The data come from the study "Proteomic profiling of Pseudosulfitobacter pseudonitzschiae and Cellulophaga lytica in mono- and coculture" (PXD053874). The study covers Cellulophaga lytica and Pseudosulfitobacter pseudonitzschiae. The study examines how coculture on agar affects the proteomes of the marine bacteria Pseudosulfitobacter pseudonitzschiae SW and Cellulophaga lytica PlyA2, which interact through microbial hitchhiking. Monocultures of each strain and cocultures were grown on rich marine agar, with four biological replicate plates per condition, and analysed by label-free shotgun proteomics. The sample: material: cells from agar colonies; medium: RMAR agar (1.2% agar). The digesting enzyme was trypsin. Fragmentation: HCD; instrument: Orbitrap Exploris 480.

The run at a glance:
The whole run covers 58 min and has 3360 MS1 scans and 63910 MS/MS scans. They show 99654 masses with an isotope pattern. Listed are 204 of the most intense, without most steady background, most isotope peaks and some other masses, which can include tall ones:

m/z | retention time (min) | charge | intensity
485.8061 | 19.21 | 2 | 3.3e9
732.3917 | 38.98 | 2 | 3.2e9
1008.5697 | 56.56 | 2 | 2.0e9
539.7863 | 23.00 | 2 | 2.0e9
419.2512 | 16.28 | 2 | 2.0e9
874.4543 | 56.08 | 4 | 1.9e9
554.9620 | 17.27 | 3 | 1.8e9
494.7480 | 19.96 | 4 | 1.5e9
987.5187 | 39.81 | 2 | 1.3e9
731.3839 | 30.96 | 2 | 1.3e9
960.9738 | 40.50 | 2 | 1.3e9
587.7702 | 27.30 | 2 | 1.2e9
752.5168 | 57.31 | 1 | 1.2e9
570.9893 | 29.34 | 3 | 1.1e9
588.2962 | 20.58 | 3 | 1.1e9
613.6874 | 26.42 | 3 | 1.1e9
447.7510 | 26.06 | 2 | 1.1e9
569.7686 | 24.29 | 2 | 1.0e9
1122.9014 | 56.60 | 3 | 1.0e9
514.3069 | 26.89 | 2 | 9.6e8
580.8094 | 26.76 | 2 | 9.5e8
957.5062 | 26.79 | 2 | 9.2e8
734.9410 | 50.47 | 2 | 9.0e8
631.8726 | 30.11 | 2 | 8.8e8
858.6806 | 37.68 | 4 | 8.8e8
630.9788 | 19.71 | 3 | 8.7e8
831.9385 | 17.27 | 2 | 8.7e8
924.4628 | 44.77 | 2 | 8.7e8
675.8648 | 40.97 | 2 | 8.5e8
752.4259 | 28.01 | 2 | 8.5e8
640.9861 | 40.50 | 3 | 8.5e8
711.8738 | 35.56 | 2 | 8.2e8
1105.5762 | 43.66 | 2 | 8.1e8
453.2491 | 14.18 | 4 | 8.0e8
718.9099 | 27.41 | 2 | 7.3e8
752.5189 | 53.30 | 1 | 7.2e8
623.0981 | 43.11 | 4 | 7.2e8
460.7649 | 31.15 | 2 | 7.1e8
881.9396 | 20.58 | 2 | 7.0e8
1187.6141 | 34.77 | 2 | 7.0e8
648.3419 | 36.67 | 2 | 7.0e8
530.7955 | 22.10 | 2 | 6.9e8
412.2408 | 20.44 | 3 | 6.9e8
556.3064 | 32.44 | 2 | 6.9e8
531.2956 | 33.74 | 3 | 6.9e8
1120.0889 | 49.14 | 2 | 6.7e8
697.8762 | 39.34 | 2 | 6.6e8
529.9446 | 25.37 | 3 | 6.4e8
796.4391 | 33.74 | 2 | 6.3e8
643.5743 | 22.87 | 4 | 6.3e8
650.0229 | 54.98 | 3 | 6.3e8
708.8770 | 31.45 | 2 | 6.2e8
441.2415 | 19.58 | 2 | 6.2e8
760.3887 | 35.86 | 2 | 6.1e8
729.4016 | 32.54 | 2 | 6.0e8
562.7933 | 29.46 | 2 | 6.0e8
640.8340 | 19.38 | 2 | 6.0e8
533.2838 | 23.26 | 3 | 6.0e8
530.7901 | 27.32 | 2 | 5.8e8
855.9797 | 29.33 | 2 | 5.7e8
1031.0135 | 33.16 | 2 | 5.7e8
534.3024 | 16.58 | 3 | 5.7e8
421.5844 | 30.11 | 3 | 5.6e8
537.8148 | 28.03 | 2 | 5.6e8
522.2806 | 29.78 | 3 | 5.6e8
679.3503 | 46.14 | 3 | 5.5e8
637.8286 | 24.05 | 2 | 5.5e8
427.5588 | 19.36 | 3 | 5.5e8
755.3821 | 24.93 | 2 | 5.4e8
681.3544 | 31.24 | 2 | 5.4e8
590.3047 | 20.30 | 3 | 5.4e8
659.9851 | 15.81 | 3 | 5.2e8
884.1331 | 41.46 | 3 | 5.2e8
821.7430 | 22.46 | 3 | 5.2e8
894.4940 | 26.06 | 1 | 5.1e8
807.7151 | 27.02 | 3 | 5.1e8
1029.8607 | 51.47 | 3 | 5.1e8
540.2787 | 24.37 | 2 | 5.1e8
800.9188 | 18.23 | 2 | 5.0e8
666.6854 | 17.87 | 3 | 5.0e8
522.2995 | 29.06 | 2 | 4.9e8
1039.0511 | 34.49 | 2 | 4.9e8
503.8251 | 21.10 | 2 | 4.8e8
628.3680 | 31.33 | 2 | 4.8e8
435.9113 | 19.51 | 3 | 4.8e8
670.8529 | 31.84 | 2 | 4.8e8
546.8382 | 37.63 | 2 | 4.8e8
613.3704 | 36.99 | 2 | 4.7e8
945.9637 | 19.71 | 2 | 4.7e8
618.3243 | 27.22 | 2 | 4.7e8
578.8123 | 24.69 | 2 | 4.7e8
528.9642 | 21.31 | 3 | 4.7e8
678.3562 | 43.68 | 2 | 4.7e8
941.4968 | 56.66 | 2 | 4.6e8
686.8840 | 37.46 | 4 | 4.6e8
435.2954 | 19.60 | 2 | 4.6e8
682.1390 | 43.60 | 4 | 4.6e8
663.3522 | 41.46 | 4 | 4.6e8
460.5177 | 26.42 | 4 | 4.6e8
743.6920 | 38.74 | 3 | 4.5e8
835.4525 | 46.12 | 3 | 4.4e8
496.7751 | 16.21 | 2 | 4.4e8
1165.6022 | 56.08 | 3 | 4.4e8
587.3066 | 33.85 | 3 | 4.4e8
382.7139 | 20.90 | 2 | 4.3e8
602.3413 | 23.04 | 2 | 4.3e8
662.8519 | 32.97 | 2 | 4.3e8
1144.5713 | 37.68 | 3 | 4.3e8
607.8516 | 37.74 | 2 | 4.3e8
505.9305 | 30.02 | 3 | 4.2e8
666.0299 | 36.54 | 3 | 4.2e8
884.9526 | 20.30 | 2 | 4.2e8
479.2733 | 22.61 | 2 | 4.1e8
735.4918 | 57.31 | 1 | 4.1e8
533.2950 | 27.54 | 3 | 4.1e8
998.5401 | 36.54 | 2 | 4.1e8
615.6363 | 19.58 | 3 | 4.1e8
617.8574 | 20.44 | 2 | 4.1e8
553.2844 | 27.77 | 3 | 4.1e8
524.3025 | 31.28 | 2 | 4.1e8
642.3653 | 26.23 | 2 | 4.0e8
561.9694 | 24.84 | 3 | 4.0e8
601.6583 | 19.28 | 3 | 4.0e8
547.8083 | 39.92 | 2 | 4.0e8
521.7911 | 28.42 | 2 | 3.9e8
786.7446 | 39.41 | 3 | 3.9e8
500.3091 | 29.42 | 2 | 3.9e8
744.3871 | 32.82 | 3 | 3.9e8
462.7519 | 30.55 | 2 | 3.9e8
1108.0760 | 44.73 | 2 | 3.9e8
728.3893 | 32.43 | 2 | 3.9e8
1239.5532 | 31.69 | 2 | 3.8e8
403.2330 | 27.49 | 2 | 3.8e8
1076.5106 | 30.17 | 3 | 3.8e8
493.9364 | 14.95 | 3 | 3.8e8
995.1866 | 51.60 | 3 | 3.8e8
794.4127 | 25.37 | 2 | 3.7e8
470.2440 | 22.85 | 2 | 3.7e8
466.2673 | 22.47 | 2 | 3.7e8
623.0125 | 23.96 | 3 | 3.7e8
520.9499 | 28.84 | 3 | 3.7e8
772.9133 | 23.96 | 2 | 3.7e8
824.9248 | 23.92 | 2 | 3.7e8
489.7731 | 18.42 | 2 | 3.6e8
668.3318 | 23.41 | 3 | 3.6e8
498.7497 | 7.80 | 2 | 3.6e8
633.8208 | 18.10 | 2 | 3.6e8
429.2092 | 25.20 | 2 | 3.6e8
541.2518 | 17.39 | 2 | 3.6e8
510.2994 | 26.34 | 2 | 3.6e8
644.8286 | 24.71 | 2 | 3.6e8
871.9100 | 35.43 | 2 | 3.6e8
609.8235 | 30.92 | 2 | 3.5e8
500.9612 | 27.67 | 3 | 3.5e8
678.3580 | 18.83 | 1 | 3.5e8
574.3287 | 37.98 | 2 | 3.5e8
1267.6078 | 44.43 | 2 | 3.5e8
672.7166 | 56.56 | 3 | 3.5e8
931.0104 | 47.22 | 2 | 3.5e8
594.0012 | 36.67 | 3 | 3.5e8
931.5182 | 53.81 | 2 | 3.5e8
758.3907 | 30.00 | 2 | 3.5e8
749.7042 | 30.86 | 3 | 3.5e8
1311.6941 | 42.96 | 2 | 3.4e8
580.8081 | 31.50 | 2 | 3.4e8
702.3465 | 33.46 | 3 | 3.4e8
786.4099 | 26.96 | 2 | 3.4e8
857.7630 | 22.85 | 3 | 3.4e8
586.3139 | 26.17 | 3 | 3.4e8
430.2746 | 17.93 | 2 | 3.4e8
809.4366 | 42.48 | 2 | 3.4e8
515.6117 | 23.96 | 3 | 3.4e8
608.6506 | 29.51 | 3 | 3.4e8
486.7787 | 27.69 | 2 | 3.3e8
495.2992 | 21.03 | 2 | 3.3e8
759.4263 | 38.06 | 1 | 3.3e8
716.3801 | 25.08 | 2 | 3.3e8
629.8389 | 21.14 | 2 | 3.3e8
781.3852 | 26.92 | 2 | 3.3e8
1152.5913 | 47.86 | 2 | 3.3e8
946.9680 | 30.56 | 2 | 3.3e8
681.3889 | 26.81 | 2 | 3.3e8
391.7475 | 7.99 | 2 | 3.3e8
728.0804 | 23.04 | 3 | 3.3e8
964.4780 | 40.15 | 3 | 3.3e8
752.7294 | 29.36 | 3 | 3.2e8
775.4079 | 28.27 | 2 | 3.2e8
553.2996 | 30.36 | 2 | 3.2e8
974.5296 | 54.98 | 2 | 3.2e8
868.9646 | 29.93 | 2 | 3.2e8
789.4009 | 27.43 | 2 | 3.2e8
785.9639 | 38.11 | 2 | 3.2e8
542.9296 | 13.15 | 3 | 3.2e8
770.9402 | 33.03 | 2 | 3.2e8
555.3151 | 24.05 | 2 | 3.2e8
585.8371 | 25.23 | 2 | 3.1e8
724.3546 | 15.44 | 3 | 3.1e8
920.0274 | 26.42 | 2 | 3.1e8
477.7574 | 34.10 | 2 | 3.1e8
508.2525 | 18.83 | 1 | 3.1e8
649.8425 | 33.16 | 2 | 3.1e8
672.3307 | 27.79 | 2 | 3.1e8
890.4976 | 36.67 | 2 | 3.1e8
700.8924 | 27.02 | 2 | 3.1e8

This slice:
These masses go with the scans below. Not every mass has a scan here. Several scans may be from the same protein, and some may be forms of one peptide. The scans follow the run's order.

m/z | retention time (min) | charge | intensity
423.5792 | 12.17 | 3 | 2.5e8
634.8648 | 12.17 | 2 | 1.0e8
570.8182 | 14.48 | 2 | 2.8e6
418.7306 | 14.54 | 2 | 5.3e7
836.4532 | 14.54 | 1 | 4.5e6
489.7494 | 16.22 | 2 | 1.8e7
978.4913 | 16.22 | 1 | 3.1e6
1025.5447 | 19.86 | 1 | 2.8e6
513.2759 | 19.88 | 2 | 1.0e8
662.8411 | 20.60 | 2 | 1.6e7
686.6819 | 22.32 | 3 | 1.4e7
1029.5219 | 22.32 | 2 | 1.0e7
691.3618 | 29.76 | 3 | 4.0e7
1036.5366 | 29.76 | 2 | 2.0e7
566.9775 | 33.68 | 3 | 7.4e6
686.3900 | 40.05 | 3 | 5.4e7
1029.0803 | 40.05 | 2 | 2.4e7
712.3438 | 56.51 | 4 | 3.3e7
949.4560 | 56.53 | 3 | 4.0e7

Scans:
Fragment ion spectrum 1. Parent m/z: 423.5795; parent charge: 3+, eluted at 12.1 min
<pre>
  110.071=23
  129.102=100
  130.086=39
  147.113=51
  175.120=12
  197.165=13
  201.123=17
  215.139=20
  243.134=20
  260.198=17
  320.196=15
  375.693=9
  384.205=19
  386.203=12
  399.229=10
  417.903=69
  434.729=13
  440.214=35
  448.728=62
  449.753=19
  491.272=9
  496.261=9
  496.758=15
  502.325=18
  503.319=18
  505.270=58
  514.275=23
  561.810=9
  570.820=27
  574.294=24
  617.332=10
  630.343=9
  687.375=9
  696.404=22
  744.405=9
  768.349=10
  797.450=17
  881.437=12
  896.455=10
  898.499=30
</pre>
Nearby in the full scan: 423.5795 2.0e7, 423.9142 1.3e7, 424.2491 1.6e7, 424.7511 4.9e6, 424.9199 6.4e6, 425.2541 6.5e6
Peak assignments: 110.071 -> H immonium; 129.102 -> y1-H2O+; 130.086 -> y1-NH3+; 147.113 -> y1+; 215.139 -> int(LE-CO); 243.134 -> int(LE); 260.198 -> y2+; 320.196 -> y5++; 375.693 -> b7-NH3++; 384.205 -> b7++; 399.229 -> y7++; 417.903 -> precursor-NH3+++; 440.214 -> b8-NH3++; 448.728 -> b8++; 449.753 -> y8++; 496.261 -> b9-H2O++; 496.758 -> b9-NH3++; 502.325 -> y4+; 505.270 -> b9++; 514.275 -> y9++; 561.810 -> b10++; 570.820 -> y10++; 630.343 -> b6+; 696.404 -> y6+; 797.450 -> y7+; 896.455 -> b8+; 898.499 -> y8+
Putative IDs:
* KLETTGHEILK, probability 0.99
Probable second peptide in the scan: TGLNDAVR [z=2] - 175.120 -> y1+; 386.203 -> b4+; 574.294 -> y5+; 687.375 -> y6+; 744.405 -> y7+

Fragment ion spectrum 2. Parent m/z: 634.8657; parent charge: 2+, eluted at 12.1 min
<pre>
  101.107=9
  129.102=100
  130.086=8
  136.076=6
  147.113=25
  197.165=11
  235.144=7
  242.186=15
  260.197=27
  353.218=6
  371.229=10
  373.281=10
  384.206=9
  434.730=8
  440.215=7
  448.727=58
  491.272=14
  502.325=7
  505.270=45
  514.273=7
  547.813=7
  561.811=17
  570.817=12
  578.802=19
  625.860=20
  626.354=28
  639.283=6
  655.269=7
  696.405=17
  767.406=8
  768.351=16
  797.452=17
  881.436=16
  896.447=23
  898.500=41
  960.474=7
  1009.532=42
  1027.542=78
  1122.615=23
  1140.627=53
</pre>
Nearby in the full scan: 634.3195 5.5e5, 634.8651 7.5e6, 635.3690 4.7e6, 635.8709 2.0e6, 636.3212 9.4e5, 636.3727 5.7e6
Same neutral mass as scan 1, at another charge and at about the same time. Shared peaks include scan 1's y1+, y2+, y4+, y6+, y7+, y8+, y9++ and y10++.
Peak assignments: 101.107 -> a1+; 129.102 -> y1-H2O+; 130.086 -> y1-NH3+; 147.113 -> y1+; 242.186 -> b2+; 260.197 -> y2+; 353.218 -> b3-H2O+; 371.229 -> b3+; 373.281 -> y3+; 384.206 -> b7++; 440.215 -> b8-NH3++; 448.727 -> b8++; 502.325 -> y4+; 505.270 -> b9++; 514.273 -> y9++; 561.811 -> b10++; 570.817 -> y10++; 625.860 -> precursor-H2O++; 626.354 -> precursor-NH3++; 696.405 -> y6+; 767.406 -> b7+; 797.452 -> y7+; 896.447 -> b8+; 898.500 -> y8+; 1009.532 -> b9+; 1027.542 -> y9+; 1122.615 -> b10+; 1140.627 -> y10+
Putative IDs:
* KLETTGHEILK, probability 0.99

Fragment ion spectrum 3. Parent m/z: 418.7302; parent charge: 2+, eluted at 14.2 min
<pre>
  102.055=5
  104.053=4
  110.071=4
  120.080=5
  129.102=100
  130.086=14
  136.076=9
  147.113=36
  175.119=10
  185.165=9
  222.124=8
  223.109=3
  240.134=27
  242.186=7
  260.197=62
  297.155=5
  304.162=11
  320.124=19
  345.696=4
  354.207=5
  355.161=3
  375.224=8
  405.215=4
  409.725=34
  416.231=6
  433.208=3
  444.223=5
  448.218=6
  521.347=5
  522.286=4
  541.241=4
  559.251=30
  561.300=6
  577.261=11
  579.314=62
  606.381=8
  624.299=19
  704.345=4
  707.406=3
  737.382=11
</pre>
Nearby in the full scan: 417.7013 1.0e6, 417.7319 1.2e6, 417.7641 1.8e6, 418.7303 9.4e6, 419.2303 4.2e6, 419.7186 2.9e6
Peak assignments: 102.055 -> a1+; 120.080 -> F immonium; 129.102 -> y1-H2O+; 130.086 -> y1-NH3+; 147.113 -> y1+; 223.109 -> b4-NH3++; 240.134 -> b2-H2O+; 242.186 -> y2-H2O+; 260.197 -> y2+; 297.155 -> b3-H2O+; 320.124 -> int(GFD); 345.696 -> y6-NH3++; 354.207 -> y6++; 375.224 -> y3+; 409.725 -> precursor-H2O++; 433.208 -> int(GFDL); 444.223 -> b4-H2O+; 448.218 -> int(KGFD); 559.251 -> b5-H2O+; 561.300 -> y5-H2O+; 577.261 -> b5+; 579.314 -> y5+; 707.406 -> y6+
Putative IDs:
* EKGFDLK, probability 0.99

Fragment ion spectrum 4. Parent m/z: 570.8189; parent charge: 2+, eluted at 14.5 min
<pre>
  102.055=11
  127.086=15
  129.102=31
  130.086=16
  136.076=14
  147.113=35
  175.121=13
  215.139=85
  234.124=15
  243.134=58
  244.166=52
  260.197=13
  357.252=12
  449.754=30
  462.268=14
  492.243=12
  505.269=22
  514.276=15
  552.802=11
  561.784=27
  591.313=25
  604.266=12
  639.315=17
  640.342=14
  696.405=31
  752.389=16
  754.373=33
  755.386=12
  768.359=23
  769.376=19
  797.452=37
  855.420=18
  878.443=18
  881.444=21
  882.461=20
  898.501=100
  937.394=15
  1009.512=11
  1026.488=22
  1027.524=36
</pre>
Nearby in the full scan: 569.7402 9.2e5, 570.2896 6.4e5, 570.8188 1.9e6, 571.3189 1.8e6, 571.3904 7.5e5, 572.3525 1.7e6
Compared with scan 1, the neutral mass is about 128.09 Da lighter. Recurring here: scan 1's y1+, y2+, y6+, y7+, y8+, y8++ and y9++. Shifted by that mass: that scan's b8+ to 768.359 (b7+ here).
Peak assignments: 102.055 -> E immonium; 129.102 -> y1-H2O+; 130.086 -> y1-NH3+; 147.113 -> y1+; 215.139 -> a2+; 243.134 -> b2+; 260.197 -> y2+; 449.754 -> y8++; 505.269 -> y9-H2O++; 514.276 -> y9++; 639.315 -> b6+; 696.405 -> y6+; 768.359 -> b7+; 797.452 -> y7+; 881.444 -> b8+; 898.501 -> y8+
Putative IDs:
* LETTGHEILK, probability 0.99
Probable second peptide in the scan: LGNTYETVSR [z=2] - 175.121 -> y1+; 462.268 -> y4+; 591.313 -> y5+; 754.373 -> y6+; 855.420 -> y7+; 1026.488 -> y9+

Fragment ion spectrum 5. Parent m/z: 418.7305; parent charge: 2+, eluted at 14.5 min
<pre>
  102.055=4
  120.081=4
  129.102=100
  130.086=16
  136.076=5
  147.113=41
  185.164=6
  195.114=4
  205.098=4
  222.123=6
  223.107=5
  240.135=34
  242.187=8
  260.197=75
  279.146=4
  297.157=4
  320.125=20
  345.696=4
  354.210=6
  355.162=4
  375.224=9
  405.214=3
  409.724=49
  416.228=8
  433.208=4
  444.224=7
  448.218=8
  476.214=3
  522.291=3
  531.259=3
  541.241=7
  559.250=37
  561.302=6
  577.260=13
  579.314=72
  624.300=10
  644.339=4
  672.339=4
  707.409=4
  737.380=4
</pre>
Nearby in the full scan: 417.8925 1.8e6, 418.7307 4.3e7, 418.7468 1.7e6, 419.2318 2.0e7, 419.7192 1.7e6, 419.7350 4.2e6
The same precursor as scan 3 and at about the same time. Recurring here: that scan's b5+, y1+, y2+, y3+, y5+, y6+ and y6++.
Peak assignments: 102.055 -> a1+; 120.081 -> F immonium; 129.102 -> y1-H2O+; 130.086 -> y1-NH3+; 147.113 -> y1+; 205.098 -> int(GF); 223.107 -> b4-NH3++; 240.135 -> b2-H2O+; 242.187 -> y2-H2O+; 260.197 -> y2+; 297.157 -> b3-H2O+; 320.125 -> int(GFD); 345.696 -> y6-NH3++; 354.210 -> y6++; 375.224 -> y3+; 409.724 -> precursor-H2O++; 433.208 -> int(GFDL); 444.224 -> b4-H2O+; 448.218 -> int(KGFD); 522.291 -> y4+; 559.250 -> b5-H2O+; 561.302 -> y5-H2O+; 577.260 -> b5+; 579.314 -> y5+; 672.339 -> b6-H2O+; 707.409 -> y6+
Putative IDs:
* EKGFDLK, probability 0.99

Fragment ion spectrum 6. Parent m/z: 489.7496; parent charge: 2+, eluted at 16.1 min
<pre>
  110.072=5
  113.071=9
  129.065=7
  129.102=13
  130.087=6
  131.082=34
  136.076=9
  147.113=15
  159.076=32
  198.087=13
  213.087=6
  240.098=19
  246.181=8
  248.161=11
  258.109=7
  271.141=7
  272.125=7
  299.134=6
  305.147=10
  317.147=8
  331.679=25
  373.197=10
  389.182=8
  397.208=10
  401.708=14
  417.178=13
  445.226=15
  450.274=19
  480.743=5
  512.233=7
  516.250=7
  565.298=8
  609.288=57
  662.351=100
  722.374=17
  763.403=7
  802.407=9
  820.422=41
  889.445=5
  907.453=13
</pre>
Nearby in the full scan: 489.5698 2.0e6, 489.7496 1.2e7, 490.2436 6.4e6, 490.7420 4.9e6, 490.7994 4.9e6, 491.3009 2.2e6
Peak assignments: 129.102 -> y1-H2O+; 130.087 -> y1-NH3+; 131.082 -> a2+; 147.113 -> y1+; 159.076 -> b2+; 198.087 -> b3-H2O+; 213.087 -> int(PD); 246.181 -> y2+; 299.134 -> b4-H2O+; 317.147 -> b4+; 331.679 -> y6++; 373.197 -> y7-H2O++; 401.708 -> y8-H2O++; 417.178 -> int(PDGF); 445.226 -> y9-H2O++; 450.274 -> y4+; 480.743 -> precursor-H2O++; 565.298 -> y5+; 662.351 -> y6+; 763.403 -> y7+; 802.407 -> y8-H2O+; 820.422 -> y8+; 889.445 -> y9-H2O+; 907.453 -> y9+
Putative IDs:
* ASGTPDGFVK, probability 0.99
Probable second peptide in the scan: EQLPDYSK [z=2] - 258.109 -> b2+; 397.208 -> y3+; 512.233 -> y4+; 609.288 -> y5+; 722.374 -> y6+

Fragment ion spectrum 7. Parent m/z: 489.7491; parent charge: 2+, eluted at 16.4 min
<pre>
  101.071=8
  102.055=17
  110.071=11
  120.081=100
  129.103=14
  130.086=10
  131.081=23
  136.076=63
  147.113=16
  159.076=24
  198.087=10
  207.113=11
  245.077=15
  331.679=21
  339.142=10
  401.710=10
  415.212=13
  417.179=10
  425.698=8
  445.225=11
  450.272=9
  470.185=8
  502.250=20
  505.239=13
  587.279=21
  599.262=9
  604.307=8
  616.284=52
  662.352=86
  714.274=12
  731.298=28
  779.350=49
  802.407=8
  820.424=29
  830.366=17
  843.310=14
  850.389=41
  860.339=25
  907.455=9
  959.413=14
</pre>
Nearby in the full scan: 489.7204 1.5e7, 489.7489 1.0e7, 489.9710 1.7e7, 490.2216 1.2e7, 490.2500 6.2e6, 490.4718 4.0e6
The same precursor as scan 6 and at about the same time. Recurring here: scan 6's b2+, y1+, y4+, y6+, y6++, y8+ and y9+.
Peak assignments: 120.081 -> F immonium; 129.103 -> y1-H2O+; 130.086 -> y1-NH3+; 131.081 -> a2+; 147.113 -> y1+; 159.076 -> b2+; 198.087 -> b3-H2O+; 331.679 -> y6++; 401.710 -> y8-H2O++; 417.179 -> int(PDGF); 445.225 -> y9-H2O++; 450.272 -> y4+; 662.352 -> y6+; 802.407 -> y8-H2O+; 820.424 -> y8+; 907.455 -> y9+
Putative IDs:
* ASGTPDGFVK, probability 0.99
Probable second peptide in the scan: VSREDQDEFAYNSHMK [z=4] - 415.212 -> y3+; 587.279 -> b5+; 616.284 -> y5+; 779.350 -> y6+; 830.366 -> b7+; 850.389 -> y7+; 959.413 -> b8+

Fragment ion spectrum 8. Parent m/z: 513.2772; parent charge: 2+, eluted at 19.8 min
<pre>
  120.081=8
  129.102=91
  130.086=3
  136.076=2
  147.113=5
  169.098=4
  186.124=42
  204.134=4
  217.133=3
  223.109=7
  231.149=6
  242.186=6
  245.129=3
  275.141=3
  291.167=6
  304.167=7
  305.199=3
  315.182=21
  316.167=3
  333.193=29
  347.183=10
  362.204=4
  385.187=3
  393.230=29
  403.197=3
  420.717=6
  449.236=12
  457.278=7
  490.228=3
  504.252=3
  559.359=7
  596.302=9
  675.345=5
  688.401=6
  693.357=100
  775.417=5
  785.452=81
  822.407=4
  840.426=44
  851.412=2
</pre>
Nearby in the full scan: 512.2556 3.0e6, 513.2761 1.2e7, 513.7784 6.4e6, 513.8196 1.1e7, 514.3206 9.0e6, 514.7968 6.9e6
Peak assignments: 120.081 -> F immonium; 129.102 -> y1-H2O+; 130.086 -> y1-NH3+; 147.113 -> y1+; 169.098 -> b2-NH3+; 186.124 -> b2+; 204.134 -> y2+; 217.133 -> int(FP-CO); 245.129 -> int(FP); 291.167 -> y3+; 305.199 -> a3+; 315.182 -> b3-H2O+; 316.167 -> b3-NH3+; 333.193 -> b3+; 347.183 -> y7++; 362.204 -> y4+; 403.197 -> b8-NH3++; 420.717 -> y8++; 449.236 -> y5+; 490.228 -> int(PFSAS); 596.302 -> y6+; 675.345 -> y7-H2O+; 693.357 -> y7+; 840.426 -> y8+
Putative IDs:
* GKFPFSASGK, probability 0.99

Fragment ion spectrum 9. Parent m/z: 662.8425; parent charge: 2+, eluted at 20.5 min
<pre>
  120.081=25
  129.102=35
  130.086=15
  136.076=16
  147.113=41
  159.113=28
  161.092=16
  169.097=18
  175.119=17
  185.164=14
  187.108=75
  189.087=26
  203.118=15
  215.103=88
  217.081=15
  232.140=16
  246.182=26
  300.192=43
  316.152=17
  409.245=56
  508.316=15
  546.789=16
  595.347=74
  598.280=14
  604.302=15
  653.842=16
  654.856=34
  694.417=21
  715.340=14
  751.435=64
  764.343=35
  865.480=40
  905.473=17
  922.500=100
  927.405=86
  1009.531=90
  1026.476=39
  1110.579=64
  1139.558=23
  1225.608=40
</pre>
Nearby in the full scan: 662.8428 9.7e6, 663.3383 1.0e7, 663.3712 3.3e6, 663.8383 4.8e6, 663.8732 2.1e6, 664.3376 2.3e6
Peak assignments: 129.102 -> y1-H2O+; 130.086 -> y1-NH3+; 136.076 -> Y immonium; 147.113 -> y1+; 161.092 -> int(TS-CO); 187.108 -> a2+; 189.087 -> int(TS); 215.103 -> b2+; 217.081 -> int(DT); 246.182 -> y2+; 316.152 -> b3+; 409.245 -> y3+; 508.316 -> y4+; 546.789 -> y11-H2O++; 595.347 -> y5+; 604.302 -> y12-H2O++; 653.842 -> precursor-H2O++; 694.417 -> y6+; 751.435 -> y7+; 865.480 -> y8+; 905.473 -> y9-NH3+; 922.500 -> y9+; 1009.531 -> y10+; 1110.579 -> y11+; 1225.608 -> y12+
Putative IDs:
* VDTSGNGVSVYVK, probability 0.99

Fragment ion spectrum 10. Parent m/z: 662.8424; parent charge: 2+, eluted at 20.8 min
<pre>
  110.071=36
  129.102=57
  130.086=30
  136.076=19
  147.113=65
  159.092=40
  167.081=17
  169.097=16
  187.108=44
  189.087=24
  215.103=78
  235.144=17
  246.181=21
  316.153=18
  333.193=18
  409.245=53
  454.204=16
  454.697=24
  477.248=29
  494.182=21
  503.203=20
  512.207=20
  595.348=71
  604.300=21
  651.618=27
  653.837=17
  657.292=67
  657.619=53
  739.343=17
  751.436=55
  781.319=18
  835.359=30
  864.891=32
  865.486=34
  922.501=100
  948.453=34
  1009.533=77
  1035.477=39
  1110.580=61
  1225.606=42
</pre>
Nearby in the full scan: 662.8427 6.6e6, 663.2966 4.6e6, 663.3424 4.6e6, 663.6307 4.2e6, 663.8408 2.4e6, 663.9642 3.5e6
Same precursor as scan 9 and at about the same time. Shared peaks include scan 9's y3+, y5+, y7+, y8+, y9+, y10+, y11+ and y12+.
Peak assignments: 129.102 -> y1-H2O+; 130.086 -> y1-NH3+; 136.076 -> Y immonium; 147.113 -> y1+; 187.108 -> a2+; 189.087 -> int(TS); 215.103 -> b2+; 246.181 -> y2+; 316.153 -> b3+; 409.245 -> y3+; 595.348 -> y5+; 604.300 -> y12-H2O++; 653.837 -> precursor-H2O++; 751.436 -> y7+; 865.486 -> y8+; 922.501 -> y9+; 1009.533 -> y10+; 1110.580 -> y11+; 1225.606 -> y12+
Putative IDs:
* VDTSGNGVSVYVK, probability 0.99

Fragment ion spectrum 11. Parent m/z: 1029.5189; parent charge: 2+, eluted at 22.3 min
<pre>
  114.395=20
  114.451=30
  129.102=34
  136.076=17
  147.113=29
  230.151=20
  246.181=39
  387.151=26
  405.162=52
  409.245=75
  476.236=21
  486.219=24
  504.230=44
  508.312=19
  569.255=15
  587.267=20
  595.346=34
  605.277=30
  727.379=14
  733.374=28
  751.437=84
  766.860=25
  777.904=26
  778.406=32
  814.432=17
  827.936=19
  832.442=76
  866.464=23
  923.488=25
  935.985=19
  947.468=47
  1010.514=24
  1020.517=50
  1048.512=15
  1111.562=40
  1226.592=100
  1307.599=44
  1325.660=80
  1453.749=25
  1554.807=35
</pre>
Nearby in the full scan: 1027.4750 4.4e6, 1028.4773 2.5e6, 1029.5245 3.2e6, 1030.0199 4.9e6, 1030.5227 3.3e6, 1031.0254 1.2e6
Relative to scan 9, this peptide measures about 733.35 Da heavier. The peaks in common include scan 9's y1+, y2+, y3+, y4+, y5+ and y7+.
Peak assignments: 129.102 -> y1-H2O+; 136.076 -> Y immonium; 147.113 -> y1+; 230.151 -> int(TK); 246.181 -> y2+; 387.151 -> b4-H2O+; 405.162 -> b4+; 409.245 -> y3+; 476.236 -> a5+; 486.219 -> b5-H2O+; 504.230 -> b5+; 508.312 -> y4+; 587.267 -> b6-H2O+; 595.346 -> y5+; 605.277 -> b6+; 727.379 -> y14++; 733.374 -> b7+; 751.437 -> y7+; 766.860 -> b16-H2O++; 777.904 -> y15++; 778.406 -> y15++ 13C; 814.432 -> b8-H2O+; 832.442 -> b8+; 866.464 -> y8+; 923.488 -> y9+; 947.468 -> b9+; 1010.514 -> y10+; 1020.517 -> precursor-H2O++; 1048.512 -> b10+; 1111.562 -> y11+; 1226.592 -> y12+; 1307.599 -> b13+; 1325.660 -> y13+; 1453.749 -> y14+; 1554.807 -> y15+
Putative IDs:
* TSSEVTKVDTSGN(+0.98)GVSVYVK, probability 0.99

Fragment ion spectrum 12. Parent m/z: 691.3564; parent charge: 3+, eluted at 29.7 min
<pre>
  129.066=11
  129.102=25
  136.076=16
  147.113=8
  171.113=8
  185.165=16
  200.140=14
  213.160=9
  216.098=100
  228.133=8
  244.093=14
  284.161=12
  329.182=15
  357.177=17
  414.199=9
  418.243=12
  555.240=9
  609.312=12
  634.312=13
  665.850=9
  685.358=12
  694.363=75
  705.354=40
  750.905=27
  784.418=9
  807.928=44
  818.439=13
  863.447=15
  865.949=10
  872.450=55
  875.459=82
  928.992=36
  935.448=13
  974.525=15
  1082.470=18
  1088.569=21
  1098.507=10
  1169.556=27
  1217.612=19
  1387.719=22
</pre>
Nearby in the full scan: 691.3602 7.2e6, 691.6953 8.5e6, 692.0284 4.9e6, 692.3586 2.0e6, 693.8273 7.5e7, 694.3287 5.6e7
Peak assignments: 129.102 -> y1-H2O+; 147.113 -> y1+; 171.113 -> int(IG); 200.140 -> int(NI-CO); 216.098 -> b2+; 228.133 -> int(NI); 244.093 -> int(EN); 329.182 -> b3+; 357.177 -> int(NIE); 414.199 -> int(ENIG); 418.243 -> y3+; 555.240 -> b5-NH3+; 609.312 -> y11++; 634.312 -> y5+; 665.850 -> y12++; 685.358 -> b6+; 694.363 -> y13++; 705.354 -> y6+; 750.905 -> y14++; 807.928 -> y15++; 818.439 -> y7+; 863.447 -> y16-H2O++; 872.450 -> y16++; 875.459 -> y8+; 928.992 -> y17++; 974.525 -> y9+; 1088.569 -> y10+; 1217.612 -> y11+; 1387.719 -> y13+
Putative IDs:
* TNIENIGLENVGIATDRDK, probability 0.90

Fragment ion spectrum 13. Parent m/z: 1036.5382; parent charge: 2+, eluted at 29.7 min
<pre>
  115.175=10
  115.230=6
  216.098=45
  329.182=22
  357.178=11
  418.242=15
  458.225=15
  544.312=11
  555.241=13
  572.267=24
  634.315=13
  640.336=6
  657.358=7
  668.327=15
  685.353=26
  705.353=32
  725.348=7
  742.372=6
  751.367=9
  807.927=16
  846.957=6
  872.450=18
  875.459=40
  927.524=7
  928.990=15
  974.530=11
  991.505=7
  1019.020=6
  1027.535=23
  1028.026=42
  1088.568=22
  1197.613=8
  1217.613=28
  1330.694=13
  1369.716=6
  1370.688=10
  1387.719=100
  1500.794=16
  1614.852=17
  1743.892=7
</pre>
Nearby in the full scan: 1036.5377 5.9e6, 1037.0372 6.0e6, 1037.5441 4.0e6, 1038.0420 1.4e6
Same neutral mass as scan 12, in a different charge state and at about the same time. The peaks in common include scan 12's y8+, y9+, y10+, y11+, y13+, y15++, y16++ and y17++.
Peak assignments: 216.098 -> b2+; 329.182 -> b3+; 357.178 -> int(NIE); 418.242 -> y3+; 458.225 -> b4+; 555.241 -> b5-NH3+; 572.267 -> b5+; 634.315 -> y5+; 657.358 -> a6+; 668.327 -> b6-NH3+; 685.353 -> b6+; 705.353 -> y6+; 725.348 -> b7-NH3+; 742.372 -> b7+; 807.927 -> y15++; 872.450 -> y16++; 875.459 -> y8+; 928.990 -> y17++; 974.530 -> y9+; 1027.535 -> precursor-H2O++; 1028.026 -> precursor-NH3++; 1088.568 -> y10+; 1197.613 -> b11+; 1217.613 -> y11+; 1330.694 -> y12+; 1369.716 -> y13-H2O+; 1370.688 -> y13-NH3+; 1387.719 -> y13+; 1500.794 -> y14+; 1614.852 -> y15+; 1743.892 -> y16+
Putative IDs:
* TNIENIGLENVGIATDRDK, probability 0.99

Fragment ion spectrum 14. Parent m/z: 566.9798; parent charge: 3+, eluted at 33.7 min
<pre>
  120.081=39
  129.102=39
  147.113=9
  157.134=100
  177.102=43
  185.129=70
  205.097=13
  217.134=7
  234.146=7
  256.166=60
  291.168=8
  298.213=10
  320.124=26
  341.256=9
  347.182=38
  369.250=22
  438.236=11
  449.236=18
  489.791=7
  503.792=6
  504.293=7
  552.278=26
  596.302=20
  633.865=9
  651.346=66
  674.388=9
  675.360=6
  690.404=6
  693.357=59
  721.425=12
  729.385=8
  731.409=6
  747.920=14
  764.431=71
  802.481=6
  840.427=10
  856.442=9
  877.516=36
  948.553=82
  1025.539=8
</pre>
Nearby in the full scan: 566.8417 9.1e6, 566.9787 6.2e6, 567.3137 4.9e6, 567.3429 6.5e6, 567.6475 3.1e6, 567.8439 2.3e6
Compared with scan 8, the neutral mass is about 673.38 Da heavier. Shared peaks include that scan's y1+, y3+, y5+, y6+, y7+, y7++ and y8+.
Peak assignments: 120.081 -> F immonium; 129.102 -> y1-H2O+; 147.113 -> y1+; 177.102 -> a2+; 205.097 -> b2+; 291.168 -> y3+; 320.124 -> b3+; 347.182 -> y7++; 449.236 -> y5+; 503.792 -> b9++; 504.293 -> b9++ 13C; 596.302 -> y6+; 633.865 -> y12++; 674.388 -> b6+; 690.404 -> y13++; 693.357 -> y7+; 731.409 -> b7+; 747.920 -> y14++; 840.427 -> y8+; 1025.539 -> y10+
Putative IDs:
* GFDLKIGKFPFSASGK, probability 0.99
Probable second peptide in the scan: AIALIVNGFSK [z=2] - 185.129 -> b2+; 234.146 -> y2+; 256.166 -> b3+; 369.250 -> b4+; 438.236 -> y4+; 552.278 -> y5+; 651.346 -> y6+; 764.431 -> y7+; 877.516 -> y8+; 948.553 -> y9+

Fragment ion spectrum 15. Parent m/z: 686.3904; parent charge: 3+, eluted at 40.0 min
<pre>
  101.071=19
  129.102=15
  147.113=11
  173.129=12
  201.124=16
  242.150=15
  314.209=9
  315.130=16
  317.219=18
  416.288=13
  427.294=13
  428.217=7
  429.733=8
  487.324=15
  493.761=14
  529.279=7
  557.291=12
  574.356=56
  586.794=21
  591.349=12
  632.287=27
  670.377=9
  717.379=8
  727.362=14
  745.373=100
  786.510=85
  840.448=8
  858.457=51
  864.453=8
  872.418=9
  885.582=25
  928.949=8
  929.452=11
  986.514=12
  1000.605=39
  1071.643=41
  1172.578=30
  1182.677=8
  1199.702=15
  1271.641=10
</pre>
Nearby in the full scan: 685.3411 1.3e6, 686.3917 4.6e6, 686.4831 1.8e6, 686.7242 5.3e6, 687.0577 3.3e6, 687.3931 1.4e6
Peak assignments: 101.071 -> Q immonium; 129.102 -> y1-H2O+; 147.113 -> y1+; 173.129 -> int(LS-CO); 201.124 -> int(LS); 242.150 -> int(IQ); 315.130 -> int(QAD); 317.219 -> y3+; 416.288 -> y4+; 428.217 -> int(IQAD); 429.733 -> b8++; 487.324 -> y5+; 493.761 -> b9++; 529.279 -> b10++; 574.356 -> y6+; 586.794 -> b11++; 591.349 -> y12-H2O++; 632.287 -> b6+; 717.379 -> a7+; 727.362 -> b7-H2O+; 745.373 -> b7+; 786.510 -> y8+; 840.448 -> b8-H2O+; 858.457 -> b8+; 885.582 -> y9+; 986.514 -> b9+; 1000.605 -> y10+; 1071.643 -> y11+; 1172.578 -> b11+; 1182.677 -> y12-NH3+; 1199.702 -> y12+; 1271.641 -> b12+
Putative IDs:
* TSKGEEIIQADVVLSAVGIK, probability 0.99

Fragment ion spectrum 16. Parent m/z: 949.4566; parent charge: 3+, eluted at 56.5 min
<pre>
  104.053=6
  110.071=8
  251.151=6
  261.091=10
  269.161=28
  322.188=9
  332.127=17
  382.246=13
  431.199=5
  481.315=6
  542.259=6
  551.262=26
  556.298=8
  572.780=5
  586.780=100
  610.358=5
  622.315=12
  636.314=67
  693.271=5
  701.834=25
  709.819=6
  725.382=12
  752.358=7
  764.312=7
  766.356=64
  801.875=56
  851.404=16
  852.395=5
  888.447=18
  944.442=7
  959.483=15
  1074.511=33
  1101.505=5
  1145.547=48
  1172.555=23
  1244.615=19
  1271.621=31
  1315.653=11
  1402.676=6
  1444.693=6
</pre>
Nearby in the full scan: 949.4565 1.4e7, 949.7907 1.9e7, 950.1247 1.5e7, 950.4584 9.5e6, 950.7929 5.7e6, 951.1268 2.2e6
Peak assignments: 104.053 -> M immonium; 110.071 -> H immonium; 251.151 -> y2-H2O+; 261.091 -> int(ME); 269.161 -> y2+; 322.188 -> b3+; 332.127 -> int(MEA); 382.246 -> y3+; 431.199 -> int(EAVM); 481.315 -> y4+; 542.259 -> b10-H2O++; 551.262 -> b10++; 556.298 -> b5+; 586.780 -> b11++; 610.358 -> y5+; 636.314 -> b12++; 701.834 -> b13++; 725.382 -> y6+; 766.356 -> b14++; 801.875 -> b15++; 851.404 -> b16++; 888.447 -> y7+; 944.442 -> b18++; 959.483 -> y8+; 1074.511 -> y9+; 1145.547 -> y10+; 1172.555 -> b11+; 1244.615 -> y11+; 1271.621 -> b12+; 1315.653 -> y12+; 1444.693 -> y13+
Putative IDs:
* AIHPHPTMSEAVMEAVADAYDEVIHL, probability 0.99

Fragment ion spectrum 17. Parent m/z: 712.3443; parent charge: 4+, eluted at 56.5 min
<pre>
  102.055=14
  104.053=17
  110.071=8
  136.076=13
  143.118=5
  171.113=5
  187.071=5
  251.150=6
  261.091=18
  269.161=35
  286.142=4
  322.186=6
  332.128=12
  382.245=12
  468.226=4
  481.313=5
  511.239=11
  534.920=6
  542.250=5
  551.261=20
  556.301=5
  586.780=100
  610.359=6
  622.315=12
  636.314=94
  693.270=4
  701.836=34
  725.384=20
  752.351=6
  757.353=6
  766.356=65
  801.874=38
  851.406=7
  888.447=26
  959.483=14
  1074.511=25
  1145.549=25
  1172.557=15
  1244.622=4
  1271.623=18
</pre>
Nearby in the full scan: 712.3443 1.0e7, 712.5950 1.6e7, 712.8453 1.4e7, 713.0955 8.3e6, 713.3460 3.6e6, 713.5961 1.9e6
The same neutral mass as scan 16, at another charge and at about the same time. The peaks in common include that scan's y4+, y5+, y6+, y7+, y8+, y9+, y10+ and y11+.
Peak assignments: 102.055 -> E immonium; 104.053 -> M immonium; 110.071 -> H immonium; 136.076 -> Y immonium; 143.118 -> int(AV-CO); 171.113 -> int(AV); 187.071 -> int(AD); 251.150 -> y2-H2O+; 261.091 -> int(ME); 269.161 -> y2+; 286.142 -> int(VAD); 322.186 -> b3+; 332.128 -> int(MEA); 382.245 -> y3+; 468.226 -> b13+++; 481.313 -> y4+; 511.239 -> b14+++; 534.920 -> b15+++; 542.250 -> b10-H2O++; 551.261 -> b10++; 556.301 -> b5+; 586.780 -> b11++; 610.359 -> y5+; 636.314 -> b12++; 701.836 -> b13++; 725.384 -> y6+; 757.353 -> b14-H2O++; 766.356 -> b14++; 801.874 -> b15++; 851.406 -> b16++; 888.447 -> y7+; 959.483 -> y8+; 1074.511 -> y9+; 1145.549 -> y10+; 1172.557 -> b11+; 1244.622 -> y11+; 1271.623 -> b12+
Putative IDs:
* AIHPHPTMSEAVMEAVADAYDEVIHL, probability 0.99

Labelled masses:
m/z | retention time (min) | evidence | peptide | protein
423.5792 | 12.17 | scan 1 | KLETTGHEILK | Dihydrolipoyl dehydrogenase (F0RGK3)
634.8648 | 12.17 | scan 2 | KLETTGHEILK | Dihydrolipoyl dehydrogenase (F0RGK3)
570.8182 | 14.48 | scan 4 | LETTGHEILK | Dihydrolipoyl dehydrogenase (F0RGK3)
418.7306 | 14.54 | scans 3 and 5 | EKGFDLK | Dihydrolipoyl dehydrogenase (F0RGK3)
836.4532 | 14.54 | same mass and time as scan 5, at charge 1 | EKGFDLK | Dihydrolipoyl dehydrogenase (F0RGK3)
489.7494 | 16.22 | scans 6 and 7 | ASGTPDGFVK | Dihydrolipoyl dehydrogenase (F0RGK3)
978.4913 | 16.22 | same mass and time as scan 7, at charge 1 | ASGTPDGFVK | Dihydrolipoyl dehydrogenase (F0RGK3)
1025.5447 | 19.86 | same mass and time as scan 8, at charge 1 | GKFPFSASGK | Dihydrolipoyl dehydrogenase (F0RGK3)
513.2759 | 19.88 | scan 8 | GKFPFSASGK | Dihydrolipoyl dehydrogenase (F0RGK3)
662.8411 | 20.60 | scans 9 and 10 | VDTSGNGVSVYVK | Dihydrolipoyl dehydrogenase (F0RGK3)
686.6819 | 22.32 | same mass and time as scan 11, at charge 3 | TSSEVTKVDTSGN(+0.98)GVSVYVK | Dihydrolipoyl dehydrogenase (F0RGK3)
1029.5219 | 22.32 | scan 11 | TSSEVTKVDTSGN(+0.98)GVSVYVK | Dihydrolipoyl dehydrogenase (F0RGK3)
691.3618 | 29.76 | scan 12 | TNIENIGLENVGIATDRDK | Dihydrolipoyl dehydrogenase (F0RGK3)
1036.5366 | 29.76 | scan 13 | TNIENIGLENVGIATDRDK | Dihydrolipoyl dehydrogenase (F0RGK3)
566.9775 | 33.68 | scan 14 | GFDLKIGKFPFSASGK | Dihydrolipoyl dehydrogenase (F0RGK3)
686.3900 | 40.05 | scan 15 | TSKGEEIIQADVVLSAVGIK | Dihydrolipoyl dehydrogenase (F0RGK3)
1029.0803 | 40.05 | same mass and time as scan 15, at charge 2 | TSKGEEIIQADVVLSAVGIK | Dihydrolipoyl dehydrogenase (F0RGK3)
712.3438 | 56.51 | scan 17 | AIHPHPTMSEAVMEAVADAYDEVIHL | Dihydrolipoyl dehydrogenase (F0RGK3)
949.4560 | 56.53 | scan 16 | AIHPHPTMSEAVMEAVADAYDEVIHL | Dihydrolipoyl dehydrogenase (F0RGK3)

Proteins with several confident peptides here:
- Scans 1, 2, 3, 4, 5, 6, 7, 8, 9, 10, 11, 12, 13, 14, 15, 16 and 17: 11 peptides of Dihydrolipoyl dehydrogenase (Celly_0193, F0RGK3). These scans cover residues 232-290, 366-383, 386-395 and 427-463 of its 463 residues.